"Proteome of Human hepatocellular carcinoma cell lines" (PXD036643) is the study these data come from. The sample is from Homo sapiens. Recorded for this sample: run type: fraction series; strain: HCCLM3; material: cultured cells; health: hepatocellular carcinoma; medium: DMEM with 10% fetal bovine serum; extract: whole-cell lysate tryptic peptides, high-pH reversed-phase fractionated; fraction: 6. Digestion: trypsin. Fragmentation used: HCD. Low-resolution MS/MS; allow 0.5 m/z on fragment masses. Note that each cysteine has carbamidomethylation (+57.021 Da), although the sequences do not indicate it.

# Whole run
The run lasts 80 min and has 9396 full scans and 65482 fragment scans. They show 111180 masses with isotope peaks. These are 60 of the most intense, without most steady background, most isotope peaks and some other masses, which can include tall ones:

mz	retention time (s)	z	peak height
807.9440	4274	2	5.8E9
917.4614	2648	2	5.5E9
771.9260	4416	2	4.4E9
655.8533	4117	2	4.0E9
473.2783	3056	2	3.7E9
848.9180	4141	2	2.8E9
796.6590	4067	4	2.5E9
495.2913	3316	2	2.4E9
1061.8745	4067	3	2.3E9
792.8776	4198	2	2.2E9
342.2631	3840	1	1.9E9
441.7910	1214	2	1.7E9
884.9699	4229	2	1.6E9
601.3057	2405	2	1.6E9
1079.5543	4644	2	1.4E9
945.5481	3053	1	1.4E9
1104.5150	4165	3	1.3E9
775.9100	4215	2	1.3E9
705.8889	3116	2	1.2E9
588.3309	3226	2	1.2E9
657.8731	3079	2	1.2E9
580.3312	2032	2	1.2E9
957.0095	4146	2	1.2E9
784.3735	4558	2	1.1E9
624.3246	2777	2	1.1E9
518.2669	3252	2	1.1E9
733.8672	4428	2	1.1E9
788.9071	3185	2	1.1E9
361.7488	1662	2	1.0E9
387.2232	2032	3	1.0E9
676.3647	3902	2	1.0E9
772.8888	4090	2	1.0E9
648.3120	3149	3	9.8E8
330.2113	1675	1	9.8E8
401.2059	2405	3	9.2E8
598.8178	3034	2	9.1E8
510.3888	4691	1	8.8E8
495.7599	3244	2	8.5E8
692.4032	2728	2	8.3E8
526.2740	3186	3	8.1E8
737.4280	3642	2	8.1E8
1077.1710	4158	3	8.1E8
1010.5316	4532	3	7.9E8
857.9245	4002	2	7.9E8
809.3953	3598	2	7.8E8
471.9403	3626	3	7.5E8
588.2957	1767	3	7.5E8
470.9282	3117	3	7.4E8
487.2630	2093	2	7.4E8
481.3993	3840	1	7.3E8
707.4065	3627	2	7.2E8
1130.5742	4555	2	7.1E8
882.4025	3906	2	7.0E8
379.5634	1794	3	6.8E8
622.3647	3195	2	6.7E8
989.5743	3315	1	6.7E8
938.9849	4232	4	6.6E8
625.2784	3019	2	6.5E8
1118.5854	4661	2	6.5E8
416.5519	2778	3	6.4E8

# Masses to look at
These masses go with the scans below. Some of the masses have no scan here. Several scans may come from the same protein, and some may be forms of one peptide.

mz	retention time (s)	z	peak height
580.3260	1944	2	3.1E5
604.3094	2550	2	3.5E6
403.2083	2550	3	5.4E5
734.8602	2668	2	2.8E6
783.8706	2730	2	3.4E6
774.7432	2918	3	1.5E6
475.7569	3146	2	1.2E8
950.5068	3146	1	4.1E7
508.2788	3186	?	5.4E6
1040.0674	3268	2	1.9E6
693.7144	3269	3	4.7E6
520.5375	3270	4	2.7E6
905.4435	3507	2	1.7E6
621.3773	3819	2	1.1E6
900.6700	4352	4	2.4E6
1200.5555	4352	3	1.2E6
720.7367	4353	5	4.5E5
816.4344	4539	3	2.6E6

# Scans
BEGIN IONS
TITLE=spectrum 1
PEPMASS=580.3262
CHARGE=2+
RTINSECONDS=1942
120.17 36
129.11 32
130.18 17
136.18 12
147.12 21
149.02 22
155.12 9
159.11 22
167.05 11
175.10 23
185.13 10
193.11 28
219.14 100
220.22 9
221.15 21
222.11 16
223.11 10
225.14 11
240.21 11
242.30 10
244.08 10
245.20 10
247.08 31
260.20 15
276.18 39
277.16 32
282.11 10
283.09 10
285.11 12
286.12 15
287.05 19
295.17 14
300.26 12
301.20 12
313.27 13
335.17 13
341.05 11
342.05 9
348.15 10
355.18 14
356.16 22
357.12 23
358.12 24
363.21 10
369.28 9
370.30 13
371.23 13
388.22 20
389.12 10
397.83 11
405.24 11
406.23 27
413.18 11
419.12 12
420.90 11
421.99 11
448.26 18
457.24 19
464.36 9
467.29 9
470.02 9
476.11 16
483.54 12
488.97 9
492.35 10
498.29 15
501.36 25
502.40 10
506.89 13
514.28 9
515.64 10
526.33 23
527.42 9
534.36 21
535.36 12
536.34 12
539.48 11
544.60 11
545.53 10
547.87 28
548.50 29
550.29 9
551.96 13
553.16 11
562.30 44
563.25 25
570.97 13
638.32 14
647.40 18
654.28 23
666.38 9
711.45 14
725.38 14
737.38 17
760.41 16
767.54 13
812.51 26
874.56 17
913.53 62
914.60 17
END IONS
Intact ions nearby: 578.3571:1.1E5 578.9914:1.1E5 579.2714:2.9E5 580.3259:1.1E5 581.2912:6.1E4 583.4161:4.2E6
Likeliest peptide: FVTSSHLQLK [99%]
From: Nucleolar pre-ribosomal-associated protein 1 (URB1, O60287)
Fragment annotation: [(219.14, "a2"), (913.53, "y8"), (129.11, "y1-H2O"), (247.08, "b2"), (812.51, "y7"), (501.36, "y4"), (147.12, "y1"), (388.22, "y3"), (914.60, "y8 iso1"), (260.20, "y2"), (725.38, "y6"), (638.32, "y5"), (371.23, "y3-NH3"), (370.30, "y3-H2O"), (502.40, "y4 iso1"), (348.15, "b3")]

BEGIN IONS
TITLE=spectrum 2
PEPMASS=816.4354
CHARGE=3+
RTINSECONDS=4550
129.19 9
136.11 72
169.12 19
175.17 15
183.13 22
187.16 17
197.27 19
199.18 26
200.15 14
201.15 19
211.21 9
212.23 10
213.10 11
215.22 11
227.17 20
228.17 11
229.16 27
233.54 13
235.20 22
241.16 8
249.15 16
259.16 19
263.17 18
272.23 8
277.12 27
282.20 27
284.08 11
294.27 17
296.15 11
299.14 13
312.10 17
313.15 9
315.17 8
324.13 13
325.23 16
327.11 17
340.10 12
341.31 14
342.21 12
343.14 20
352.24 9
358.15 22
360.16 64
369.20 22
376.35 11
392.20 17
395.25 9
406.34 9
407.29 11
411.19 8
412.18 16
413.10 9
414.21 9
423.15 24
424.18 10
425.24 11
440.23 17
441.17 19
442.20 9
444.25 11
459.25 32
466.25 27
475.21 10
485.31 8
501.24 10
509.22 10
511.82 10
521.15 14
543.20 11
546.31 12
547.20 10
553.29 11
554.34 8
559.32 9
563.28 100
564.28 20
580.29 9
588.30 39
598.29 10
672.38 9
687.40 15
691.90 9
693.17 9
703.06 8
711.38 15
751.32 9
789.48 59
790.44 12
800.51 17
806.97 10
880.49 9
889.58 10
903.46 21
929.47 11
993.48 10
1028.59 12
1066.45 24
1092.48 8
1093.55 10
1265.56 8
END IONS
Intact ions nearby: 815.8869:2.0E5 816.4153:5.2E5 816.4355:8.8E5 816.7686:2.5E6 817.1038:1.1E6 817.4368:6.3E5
Likeliest peptide: ILGGVISAISEAAAQYNPEPPPPR [99%]
From: Calpain small subunit 1 (CAPNS1, P04632)
Fragment annotation: [(563.28, "y5"), (136.11, "immonium Y"), (789.48, "y7"), (466.25, "y4"), (199.18, "a2"), (1066.45, "y9"), (369.20, "y3"), (903.46, "y8"), (564.28, "y5 iso1"), (227.17, "b2"), (440.23, "b5"), (175.17, "y1"), (711.38, "b8"), (546.31, "y5-NH3"), (790.44, "y7 iso1"), (553.29, "b6"), (272.23, "y2"), (1265.56, "y11")]

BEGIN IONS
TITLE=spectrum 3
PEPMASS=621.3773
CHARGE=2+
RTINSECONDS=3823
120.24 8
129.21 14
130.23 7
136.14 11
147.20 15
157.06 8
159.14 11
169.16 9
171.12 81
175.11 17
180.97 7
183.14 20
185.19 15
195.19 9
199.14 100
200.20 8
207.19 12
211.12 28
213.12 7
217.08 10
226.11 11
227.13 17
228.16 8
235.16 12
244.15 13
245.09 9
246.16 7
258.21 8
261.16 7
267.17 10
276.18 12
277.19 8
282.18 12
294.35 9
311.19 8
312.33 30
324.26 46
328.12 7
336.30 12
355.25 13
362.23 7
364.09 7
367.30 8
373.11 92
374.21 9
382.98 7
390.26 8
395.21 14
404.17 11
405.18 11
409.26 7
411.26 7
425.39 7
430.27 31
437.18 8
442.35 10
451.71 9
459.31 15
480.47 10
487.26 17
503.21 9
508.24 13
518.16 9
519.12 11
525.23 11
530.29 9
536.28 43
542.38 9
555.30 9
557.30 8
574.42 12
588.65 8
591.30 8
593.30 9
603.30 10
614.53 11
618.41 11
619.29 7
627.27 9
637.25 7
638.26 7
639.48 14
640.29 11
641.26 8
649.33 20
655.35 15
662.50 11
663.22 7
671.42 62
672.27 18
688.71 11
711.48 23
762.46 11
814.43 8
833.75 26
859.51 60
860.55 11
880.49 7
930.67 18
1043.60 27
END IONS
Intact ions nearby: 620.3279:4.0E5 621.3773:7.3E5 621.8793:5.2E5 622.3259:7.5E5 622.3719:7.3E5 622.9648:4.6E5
Likeliest peptide: VVLAPLLYPEK [99%]
From: CCR4-NOT transcription complex subunit 1 (CNOT1, A5YKK6)
Fragment annotation: [(199.14, "b2"), (373.11, "y3"), (171.12, "a2"), (859.51, "y7"), (536.28, "y4"), (430.27, "y7^2"), (312.33, "b3"), (1043.60, "y9"), (649.33, "y5"), (930.67, "y8"), (147.20, "y1"), (355.25, "a4 or y3-H2O"), (276.18, "y2"), (136.14, "immonium Y"), (762.46, "y6"), (860.55, "y7 iso1"), (374.21, "y3 iso1"), (258.21, "y2-H2O")]

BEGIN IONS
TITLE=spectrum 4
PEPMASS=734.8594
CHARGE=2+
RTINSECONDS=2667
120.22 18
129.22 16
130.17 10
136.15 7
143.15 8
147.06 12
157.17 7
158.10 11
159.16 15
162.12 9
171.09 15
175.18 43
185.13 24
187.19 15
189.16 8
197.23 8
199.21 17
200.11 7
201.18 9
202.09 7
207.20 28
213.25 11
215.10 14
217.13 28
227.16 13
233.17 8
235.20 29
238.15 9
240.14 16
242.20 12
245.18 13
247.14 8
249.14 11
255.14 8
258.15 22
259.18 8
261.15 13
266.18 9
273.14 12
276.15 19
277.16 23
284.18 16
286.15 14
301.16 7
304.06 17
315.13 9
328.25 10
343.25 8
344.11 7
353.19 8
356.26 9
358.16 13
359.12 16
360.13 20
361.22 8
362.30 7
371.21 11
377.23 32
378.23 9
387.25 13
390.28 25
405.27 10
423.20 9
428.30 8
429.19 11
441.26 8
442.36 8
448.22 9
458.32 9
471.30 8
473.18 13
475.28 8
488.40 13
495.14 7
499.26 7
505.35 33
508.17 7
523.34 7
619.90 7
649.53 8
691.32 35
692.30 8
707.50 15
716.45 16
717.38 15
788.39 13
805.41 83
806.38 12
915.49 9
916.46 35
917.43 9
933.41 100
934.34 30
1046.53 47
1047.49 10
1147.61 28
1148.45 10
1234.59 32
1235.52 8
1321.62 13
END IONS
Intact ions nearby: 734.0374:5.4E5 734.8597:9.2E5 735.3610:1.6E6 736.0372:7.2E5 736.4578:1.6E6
Likeliest peptide: FSSTLQNWQTTR [99%]
From: Exportin-T (XPOT, O43592)
Fragment annotation: [(933.41, "y7"), (805.41, "y6"), (1046.53, "y8"), (175.18, "y1"), (691.32, "y5"), (916.46, "y7-NH3"), (505.35, "y4"), (377.23, "y3"), (1234.59, "y10"), (934.34, "y7 iso1"), (235.20, "b2"), (207.20, "a2"), (1147.61, "y9"), (217.13, "b2-H2O"), (258.15, "y2-H2O"), (276.15, "y2"), (304.06, "b3-H2O"), (159.16, "immonium W"), (1321.62, "y11"), (788.39, "y6-NH3"), (806.38, "y6 iso1"), (158.10, "y1-NH3"), (1047.49, "y8 iso1"), (405.27, "b4-H2O"), (1148.45, "y9 iso1"), (378.23, "y3 iso1"), (423.20, "b4"), (917.43, "y7-NH3 iso1"), (915.49, "y7-H2O"), (1235.52, "y10 iso1"), (692.30, "y5 iso1"), (508.17, "a5"), (157.17, "y1-H2O")]

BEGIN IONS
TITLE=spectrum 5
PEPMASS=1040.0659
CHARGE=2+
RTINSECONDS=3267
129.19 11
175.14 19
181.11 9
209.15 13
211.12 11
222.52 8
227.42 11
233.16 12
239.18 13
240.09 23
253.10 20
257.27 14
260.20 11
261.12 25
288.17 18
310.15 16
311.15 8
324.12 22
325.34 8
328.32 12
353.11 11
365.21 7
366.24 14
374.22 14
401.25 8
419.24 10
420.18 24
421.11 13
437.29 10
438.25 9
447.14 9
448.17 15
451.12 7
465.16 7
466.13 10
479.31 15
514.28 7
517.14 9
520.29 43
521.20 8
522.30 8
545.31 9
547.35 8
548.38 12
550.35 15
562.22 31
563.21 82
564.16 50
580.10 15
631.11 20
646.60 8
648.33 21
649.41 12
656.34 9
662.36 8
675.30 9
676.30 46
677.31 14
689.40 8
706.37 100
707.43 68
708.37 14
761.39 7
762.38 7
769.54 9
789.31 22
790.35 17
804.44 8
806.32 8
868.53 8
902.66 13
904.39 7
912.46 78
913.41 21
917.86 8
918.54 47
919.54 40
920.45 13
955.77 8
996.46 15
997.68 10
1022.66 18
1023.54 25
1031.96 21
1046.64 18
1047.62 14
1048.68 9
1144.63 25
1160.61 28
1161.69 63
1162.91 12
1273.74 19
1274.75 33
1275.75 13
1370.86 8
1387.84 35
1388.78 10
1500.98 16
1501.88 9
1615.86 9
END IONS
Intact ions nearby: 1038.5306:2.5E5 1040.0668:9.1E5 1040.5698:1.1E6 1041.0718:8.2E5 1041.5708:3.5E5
Likeliest peptide: QQAHDLLINKPDGTFLLR [99%]
From: Signal transducer and activator of transcription 5A (STAT5A, P42229) (or a close relative)
Fragment annotation: [(706.37, "y6"), (563.21, "b5-NH3"), (912.46, "y16^2"), (1161.69, "b10"), (918.54, "y8"), (676.30, "b6-NH3"), (562.22, "b5-H2O"), (1160.61, "y10"), (1144.63, "b10-NH3"), (240.09, "b2-NH3"), (1273.74, "y11"), (175.14, "y1"), (1046.64, "y9"), (288.17, "y2"), (310.15, "b3-H2O"), (448.17, "b4-NH3"), (677.31, "b6-NH3 iso1"), (257.27, "b2"), (1047.62, "y9 iso1"), (239.18, "b2-H2O"), (328.32, "b3"), (548.38, "y4"), (649.41, "y5"), (437.29, "a4"), (675.30, "b6-H2O"), (804.44, "y7-NH3"), (401.25, "y3"), (689.40, "y6-NH3"), (806.32, "b7"), (465.16, "b4")]

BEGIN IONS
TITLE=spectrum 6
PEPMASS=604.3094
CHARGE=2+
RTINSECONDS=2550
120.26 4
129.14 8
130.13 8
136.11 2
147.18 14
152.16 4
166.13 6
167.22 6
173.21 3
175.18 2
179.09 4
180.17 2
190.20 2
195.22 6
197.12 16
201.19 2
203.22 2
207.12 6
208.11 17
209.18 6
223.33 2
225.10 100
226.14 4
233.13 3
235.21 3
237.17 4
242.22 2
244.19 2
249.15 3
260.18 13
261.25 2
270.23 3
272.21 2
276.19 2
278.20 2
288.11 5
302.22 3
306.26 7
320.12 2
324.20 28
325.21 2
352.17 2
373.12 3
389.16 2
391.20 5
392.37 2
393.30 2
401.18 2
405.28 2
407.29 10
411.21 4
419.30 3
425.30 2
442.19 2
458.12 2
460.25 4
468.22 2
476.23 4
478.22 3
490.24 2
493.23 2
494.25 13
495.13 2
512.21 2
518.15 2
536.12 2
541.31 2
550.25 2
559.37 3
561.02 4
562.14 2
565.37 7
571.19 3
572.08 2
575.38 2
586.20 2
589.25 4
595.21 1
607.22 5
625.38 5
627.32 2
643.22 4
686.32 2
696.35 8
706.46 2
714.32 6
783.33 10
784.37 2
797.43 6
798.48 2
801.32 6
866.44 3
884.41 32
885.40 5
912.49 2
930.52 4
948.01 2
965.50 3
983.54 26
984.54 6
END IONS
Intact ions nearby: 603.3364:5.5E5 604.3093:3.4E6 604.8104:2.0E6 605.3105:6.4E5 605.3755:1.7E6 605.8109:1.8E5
Likeliest peptide: SHVSTMASFLK [99%]
From: Drebrin-like protein (DBNL, Q9UJU6)
Fragment annotation: [(225.10, "b2"), (884.41, "y8"), (324.20, "b3"), (983.54, "y9"), (208.11, "b2-NH3"), (197.12, "a2"), (147.18, "y1"), (260.18, "y2"), (494.25, "y4"), (783.33, "b8-H2O"), (407.29, "y3"), (129.14, "y1-H2O"), (696.35, "y6"), (565.37, "y5"), (306.26, "b3-H2O"), (714.32, "b7"), (207.12, "b2-H2O"), (801.32, "b8"), (984.54, "y9 iso1"), (797.43, "y7"), (625.38, "b6-H2O"), (885.40, "y8 iso1"), (411.21, "b4"), (643.22, "b6"), (965.50, "y9-H2O"), (866.44, "y8-H2O"), (686.32, "a7"), (784.37, "b8-H2O iso1"), (512.21, "b5"), (495.13, "y4 iso1"), (798.48, "y7 iso1")]

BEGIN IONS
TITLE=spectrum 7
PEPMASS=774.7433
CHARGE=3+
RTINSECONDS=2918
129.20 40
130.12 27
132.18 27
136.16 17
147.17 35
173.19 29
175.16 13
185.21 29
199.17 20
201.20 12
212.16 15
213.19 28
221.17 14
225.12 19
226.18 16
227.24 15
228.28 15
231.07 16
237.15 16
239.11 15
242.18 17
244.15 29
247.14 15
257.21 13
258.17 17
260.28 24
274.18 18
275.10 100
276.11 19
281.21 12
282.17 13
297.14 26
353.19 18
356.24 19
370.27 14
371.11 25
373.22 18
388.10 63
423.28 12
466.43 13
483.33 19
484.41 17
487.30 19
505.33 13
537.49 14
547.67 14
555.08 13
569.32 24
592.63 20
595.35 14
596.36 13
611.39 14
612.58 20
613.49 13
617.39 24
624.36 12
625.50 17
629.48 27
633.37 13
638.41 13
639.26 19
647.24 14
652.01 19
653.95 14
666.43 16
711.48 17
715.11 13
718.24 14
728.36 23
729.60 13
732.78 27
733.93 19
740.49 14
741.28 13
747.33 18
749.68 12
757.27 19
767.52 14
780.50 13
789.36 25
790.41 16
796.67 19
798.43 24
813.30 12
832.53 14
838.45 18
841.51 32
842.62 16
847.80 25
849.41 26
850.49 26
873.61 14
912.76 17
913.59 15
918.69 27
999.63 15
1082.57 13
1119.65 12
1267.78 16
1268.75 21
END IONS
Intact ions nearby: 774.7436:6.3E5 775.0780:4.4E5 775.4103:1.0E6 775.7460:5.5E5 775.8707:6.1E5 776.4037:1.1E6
Likeliest peptide: NCIVHSTDKGPNSALVQQLIK [99%]
From: Serine/threonine-protein phosphatase 6 regulatory subunit 3 (PPP6R3, Q5H9R7)
Fragment annotation: [(275.10, "b2"), (388.10, "b3"), (129.20, "y1-H2O"), (147.17, "y1"), (841.51, "y7"), (629.48, "y5"), (918.69, "y17^2"), (260.28, "y2"), (728.36, "y6"), (487.30, "b4"), (356.24, "b6^2 or y3-NH3"), (483.33, "y4-H2O"), (373.22, "y3"), (711.48, "b6 or y6-NH3"), (912.76, "y8"), (1267.78, "y12"), (842.62, "y7 iso1"), (247.14, "a2"), (999.63, "y9"), (611.39, "y5-H2O"), (624.36, "b5")]

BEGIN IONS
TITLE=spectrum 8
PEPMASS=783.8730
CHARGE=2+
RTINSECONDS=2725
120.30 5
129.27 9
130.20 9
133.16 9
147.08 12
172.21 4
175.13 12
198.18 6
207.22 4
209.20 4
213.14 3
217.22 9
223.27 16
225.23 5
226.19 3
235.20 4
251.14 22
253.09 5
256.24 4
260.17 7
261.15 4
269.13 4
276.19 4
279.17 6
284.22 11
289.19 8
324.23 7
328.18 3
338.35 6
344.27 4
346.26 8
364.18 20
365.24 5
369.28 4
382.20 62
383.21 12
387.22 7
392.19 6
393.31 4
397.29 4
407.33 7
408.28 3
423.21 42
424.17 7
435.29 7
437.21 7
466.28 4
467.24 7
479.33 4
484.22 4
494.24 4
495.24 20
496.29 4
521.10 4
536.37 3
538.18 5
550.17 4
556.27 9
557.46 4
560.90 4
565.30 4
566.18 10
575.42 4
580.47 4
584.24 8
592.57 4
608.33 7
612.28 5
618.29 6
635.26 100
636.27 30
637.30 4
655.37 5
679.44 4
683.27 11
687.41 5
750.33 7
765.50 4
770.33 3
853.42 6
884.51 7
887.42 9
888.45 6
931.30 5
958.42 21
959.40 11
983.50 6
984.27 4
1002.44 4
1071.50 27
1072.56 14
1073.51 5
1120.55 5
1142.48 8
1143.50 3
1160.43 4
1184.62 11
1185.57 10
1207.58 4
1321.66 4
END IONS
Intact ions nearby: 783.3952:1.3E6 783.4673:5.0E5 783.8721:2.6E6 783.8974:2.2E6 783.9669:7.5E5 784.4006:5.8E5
Compared with scan 6, this peptide measures about 359.13 Da heavier. Recurring here: scan 6's y1, y2, y3, y4, y5, y8 and y9. Moved by the same mass: scan 6's b2 to 584.24 (b6 here), b3 to 683.27 (b7 here), b4 to 770.33 (b8 here), b6 to 1002.44 (b10 here), b8 to 1160.43 (b12 here).
Likeliest peptide: GACASHVSTMASFLK [90%]
From: Drebrin-like protein (DBNL, Q9UJU6)
Fragment annotation: [(147.08, "y1"), (683.27, "b7"), (566.18, "b6-H2O"), (129.27, "b2 or y1-H2O"), (556.27, "a6"), (289.19, "b3"), (1142.48, "b12-H2O"), (584.24, "b6"), (260.17, "y2"), (884.51, "y8"), (407.33, "y3"), (983.50, "y9"), (853.42, "b9-H2O"), (1120.55, "y10"), (494.24, "y4"), (1207.58, "y11"), (565.30, "y5"), (1002.44, "b10"), (1160.43, "b12"), (1143.50, "b12-H2O iso1"), (770.33, "b8")]

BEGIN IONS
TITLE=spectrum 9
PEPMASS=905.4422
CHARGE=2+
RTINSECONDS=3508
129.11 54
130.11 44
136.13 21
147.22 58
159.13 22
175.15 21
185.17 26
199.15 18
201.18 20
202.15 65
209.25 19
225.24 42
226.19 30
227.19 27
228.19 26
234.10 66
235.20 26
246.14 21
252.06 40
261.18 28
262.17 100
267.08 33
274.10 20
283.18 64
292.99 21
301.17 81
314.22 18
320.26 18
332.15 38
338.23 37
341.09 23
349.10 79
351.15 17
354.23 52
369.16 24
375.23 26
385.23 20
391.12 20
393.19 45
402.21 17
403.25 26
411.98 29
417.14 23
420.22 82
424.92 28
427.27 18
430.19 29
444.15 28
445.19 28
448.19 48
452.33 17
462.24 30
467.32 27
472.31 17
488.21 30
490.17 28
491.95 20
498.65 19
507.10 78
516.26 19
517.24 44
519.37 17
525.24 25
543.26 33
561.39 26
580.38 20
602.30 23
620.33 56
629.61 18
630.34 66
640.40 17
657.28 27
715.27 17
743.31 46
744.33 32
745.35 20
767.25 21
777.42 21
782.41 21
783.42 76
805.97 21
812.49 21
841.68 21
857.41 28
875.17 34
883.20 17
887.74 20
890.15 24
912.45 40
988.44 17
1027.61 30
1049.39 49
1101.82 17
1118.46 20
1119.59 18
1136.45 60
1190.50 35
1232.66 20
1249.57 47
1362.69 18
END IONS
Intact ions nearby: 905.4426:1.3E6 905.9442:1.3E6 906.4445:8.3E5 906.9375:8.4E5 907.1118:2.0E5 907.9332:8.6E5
Likeliest peptide: VSNFLLSHEYLNMDK [99%]
From: Nucleolar pre-ribosomal-associated protein 1 (URB1, O60287)
Fragment annotation: [(262.17, "y2"), (420.22, "a4"), (301.17, "b3"), (507.10, "y4"), (783.42, "y6"), (283.18, "b3-H2O"), (1136.45, "y9"), (147.22, "y1"), (620.33, "y5"), (129.11, "y1-H2O"), (1049.39, "y8"), (448.19, "b4"), (1249.57, "y10"), (393.19, "y3"), (912.45, "y7"), (1190.50, "b10"), (543.26, "b5-H2O"), (1027.61, "b9"), (430.19, "b4-H2O"), (490.17, "y4-NH3"), (657.28, "b6-NH3"), (561.39, "b5"), (375.23, "y3-H2O"), (525.24, "y8^2"), (602.30, "y5-H2O"), (159.13, "a2"), (136.13, "immonium Y"), (812.49, "y13^2"), (1118.46, "y9-H2O"), (1362.69, "y11"), (1119.59, "y9-H2O iso1")]

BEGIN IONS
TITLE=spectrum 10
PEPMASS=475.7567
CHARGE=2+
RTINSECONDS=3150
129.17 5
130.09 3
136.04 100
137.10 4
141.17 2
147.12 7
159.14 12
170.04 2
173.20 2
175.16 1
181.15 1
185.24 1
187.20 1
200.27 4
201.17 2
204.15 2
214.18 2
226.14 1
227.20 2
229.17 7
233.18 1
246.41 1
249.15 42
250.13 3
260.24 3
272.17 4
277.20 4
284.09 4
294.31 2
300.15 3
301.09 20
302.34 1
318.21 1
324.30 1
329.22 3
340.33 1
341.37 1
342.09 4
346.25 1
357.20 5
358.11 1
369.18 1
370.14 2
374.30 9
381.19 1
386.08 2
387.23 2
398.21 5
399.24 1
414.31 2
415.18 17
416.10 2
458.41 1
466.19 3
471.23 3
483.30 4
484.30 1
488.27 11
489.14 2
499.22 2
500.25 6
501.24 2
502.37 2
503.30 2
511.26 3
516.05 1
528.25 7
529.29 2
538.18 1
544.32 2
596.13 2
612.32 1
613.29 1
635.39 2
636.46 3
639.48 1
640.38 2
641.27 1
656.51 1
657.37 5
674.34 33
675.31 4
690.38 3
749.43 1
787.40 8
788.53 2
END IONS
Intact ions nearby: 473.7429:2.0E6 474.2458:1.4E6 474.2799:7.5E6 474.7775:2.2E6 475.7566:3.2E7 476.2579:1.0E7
Likeliest peptide: YLWNNIK [95%]
From: Calpain small subunit 1 (CAPNS1, P04632) (or a close relative)
Fragment annotation: [(249.15, "a2"), (674.34, "y5"), (159.14, "immonium W"), (488.27, "y4"), (374.30, "y3"), (787.40, "y6"), (147.12, "y1"), (657.37, "y5-NH3"), (129.17, "y1-H2O"), (357.20, "y3-NH3"), (675.31, "y5 iso1"), (277.20, "b2"), (471.23, "y4-NH3"), (260.24, "y2"), (489.14, "y4 iso1"), (788.53, "y6 iso1"), (358.11, "y3-NH3 iso1")]

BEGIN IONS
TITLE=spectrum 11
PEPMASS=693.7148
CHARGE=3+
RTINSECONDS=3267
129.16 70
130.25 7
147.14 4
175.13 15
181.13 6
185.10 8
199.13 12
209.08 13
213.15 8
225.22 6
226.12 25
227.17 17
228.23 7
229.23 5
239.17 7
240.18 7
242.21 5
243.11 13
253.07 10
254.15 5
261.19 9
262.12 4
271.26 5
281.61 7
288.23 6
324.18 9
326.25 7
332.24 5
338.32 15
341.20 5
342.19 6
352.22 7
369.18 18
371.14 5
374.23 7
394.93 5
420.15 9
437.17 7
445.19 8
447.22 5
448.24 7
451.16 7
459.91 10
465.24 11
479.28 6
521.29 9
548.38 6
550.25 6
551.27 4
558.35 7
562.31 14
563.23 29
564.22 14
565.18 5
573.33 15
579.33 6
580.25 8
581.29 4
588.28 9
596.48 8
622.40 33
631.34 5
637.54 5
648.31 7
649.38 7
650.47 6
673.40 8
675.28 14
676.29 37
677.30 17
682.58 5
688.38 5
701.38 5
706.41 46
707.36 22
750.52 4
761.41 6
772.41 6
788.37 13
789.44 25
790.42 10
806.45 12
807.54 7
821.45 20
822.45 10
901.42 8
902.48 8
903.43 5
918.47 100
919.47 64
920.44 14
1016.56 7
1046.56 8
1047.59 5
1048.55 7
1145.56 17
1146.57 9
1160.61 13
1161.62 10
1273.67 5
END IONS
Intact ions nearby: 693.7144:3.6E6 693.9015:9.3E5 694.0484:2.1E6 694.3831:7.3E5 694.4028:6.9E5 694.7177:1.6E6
The same neutral mass as scan 5, in a different charge state and at about the same time. Shared peaks include scan 5's y1, y2, y4, y6, y8, y9, y10 and y11.
Likeliest peptide: QQAHDLLINKPDGTFLLR [99%]
From: Signal transducer and activator of transcription 5A (STAT5A, P42229) (or a close relative)
Fragment annotation: [(918.47, "y8"), (129.16, "b2^2"), (706.41, "y6"), (676.29, "b6-NH3"), (563.23, "b5-NH3"), (789.44, "b7-NH3"), (707.36, "y6 iso1"), (821.45, "y7"), (677.30, "b6-NH3 iso1"), (175.13, "y1"), (675.28, "b6-H2O"), (562.31, "b5-H2O"), (564.22, "b5-NH3 iso1"), (788.37, "b7-H2O"), (1160.61, "y10"), (806.45, "b7"), (465.24, "b4"), (459.91, "y8^2"), (790.42, "b7-NH3 iso1"), (822.45, "y7 iso1"), (902.48, "b8-NH3"), (580.25, "b5"), (1046.56, "y9"), (807.54, "b7 iso1"), (448.24, "b4-NH3"), (239.17, "b2-H2O"), (437.17, "a4"), (548.38, "y4"), (288.23, "y2"), (637.54, "y11^2"), (631.34, "y5-H2O"), (447.22, "b4-H2O"), (1273.67, "y11"), (903.43, "b8-NH3 iso1"), (688.38, "y6-H2O"), (1047.59, "y9 iso1"), (750.52, "y13^2")]

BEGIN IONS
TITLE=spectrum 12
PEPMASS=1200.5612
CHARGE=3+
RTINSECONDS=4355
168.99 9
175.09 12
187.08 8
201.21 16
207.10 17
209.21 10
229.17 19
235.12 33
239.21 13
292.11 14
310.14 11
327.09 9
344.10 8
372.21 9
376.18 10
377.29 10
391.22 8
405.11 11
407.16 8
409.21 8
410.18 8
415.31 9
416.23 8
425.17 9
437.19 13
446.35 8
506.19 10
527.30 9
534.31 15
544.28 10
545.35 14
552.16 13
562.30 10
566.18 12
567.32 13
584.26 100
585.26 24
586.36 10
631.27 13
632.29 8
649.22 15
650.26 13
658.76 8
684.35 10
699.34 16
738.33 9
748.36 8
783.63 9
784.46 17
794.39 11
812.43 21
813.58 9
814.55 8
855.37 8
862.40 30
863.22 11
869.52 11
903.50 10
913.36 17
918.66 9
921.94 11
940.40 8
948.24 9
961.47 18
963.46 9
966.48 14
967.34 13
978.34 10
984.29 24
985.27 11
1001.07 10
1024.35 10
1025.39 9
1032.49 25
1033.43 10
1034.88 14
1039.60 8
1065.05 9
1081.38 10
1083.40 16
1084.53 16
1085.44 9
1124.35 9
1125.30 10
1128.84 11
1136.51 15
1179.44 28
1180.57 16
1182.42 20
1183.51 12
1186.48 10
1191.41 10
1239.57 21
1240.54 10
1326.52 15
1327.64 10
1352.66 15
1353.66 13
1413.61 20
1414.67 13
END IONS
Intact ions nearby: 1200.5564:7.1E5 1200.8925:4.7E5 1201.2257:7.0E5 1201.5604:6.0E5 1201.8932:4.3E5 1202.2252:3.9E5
Likeliest peptide: VEMEDAHTAVVGIPHGLEDWSFFAVYDGHAGSR [99%]
From: Protein phosphatase 1B (PPM1B, O75688)
Fragment annotation: [(584.26, "y6"), (862.40, "y8"), (1179.44, "y11"), (1032.49, "y10"), (585.26, "y6 iso1"), (1239.57, "b12"), (1413.61, "y13"), (229.17, "b2"), (961.47, "y9"), (913.36, "b8"), (1180.57, "y11 iso1"), (1083.40, "b10"), (699.34, "y7"), (1326.52, "y12"), (1352.66, "b13"), (1414.67, "y13 iso1"), (1353.66, "b13 iso1"), (175.09, "y1"), (863.22, "y8 iso1"), (1327.64, "y12 iso1"), (1240.54, "b12 iso1"), (1001.07, "b19^2"), (1033.43, "y10 iso1"), (527.30, "y5"), (372.21, "y4-H2O")]

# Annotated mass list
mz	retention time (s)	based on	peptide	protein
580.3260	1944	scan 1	FVTSSHLQLK	URB1
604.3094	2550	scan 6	SHVSTMASFLK	DBNL
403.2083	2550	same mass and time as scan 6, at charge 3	SHVSTMASFLK	DBNL
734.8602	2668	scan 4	FSSTLQNWQTTR	XPOT
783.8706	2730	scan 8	GACASHVSTMASFLK	DBNL
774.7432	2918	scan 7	NCIVHSTDKGPNSALVQQLIK	PPP6R3
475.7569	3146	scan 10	YLWNNIK	CAPNS1 (or a close relative)
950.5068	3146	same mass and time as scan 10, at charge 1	YLWNNIK	CAPNS1 (or a close relative)
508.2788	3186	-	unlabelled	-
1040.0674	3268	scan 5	QQAHDLLINKPDGTFLLR	STAT5A (or a close relative)
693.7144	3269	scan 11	QQAHDLLINKPDGTFLLR	STAT5A (or a close relative)
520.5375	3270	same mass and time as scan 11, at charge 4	QQAHDLLINKPDGTFLLR	STAT5A (or a close relative)
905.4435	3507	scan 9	VSNFLLSHEYLNMDK	URB1
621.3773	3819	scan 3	VVLAPLLYPEK	CNOT1
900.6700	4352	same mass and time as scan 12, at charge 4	VEMEDAHTAVVGIPHGLEDWSFFAVYDGHAGSR	PPM1B
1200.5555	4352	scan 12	VEMEDAHTAVVGIPHGLEDWSFFAVYDGHAGSR	PPM1B
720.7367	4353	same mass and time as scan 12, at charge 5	VEMEDAHTAVVGIPHGLEDWSFFAVYDGHAGSR	PPM1B
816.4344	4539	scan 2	ILGGVISAISEAAAQYNPEPPPPR	CAPNS1

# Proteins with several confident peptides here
- Scans 1 and 9: 2 peptides of Nucleolar pre-ribosomal-associated protein 1 (URB1, O60287). These scans cover residues 645-654 and 1752-1766 of its 2271 residues.
- Scans 2 and 10: 2 peptides of Calpain small subunit 1 (CAPNS1, P04632). These scans cover residues 61-84 and 166-172 of its 268 residues. 1 of the peptides could also come from a close relative.
- Scans 6 and 8: 2 peptides of Drebrin-like protein (DBNL, Q9UJU6). These scans cover residues 95-109 of its 430 residues.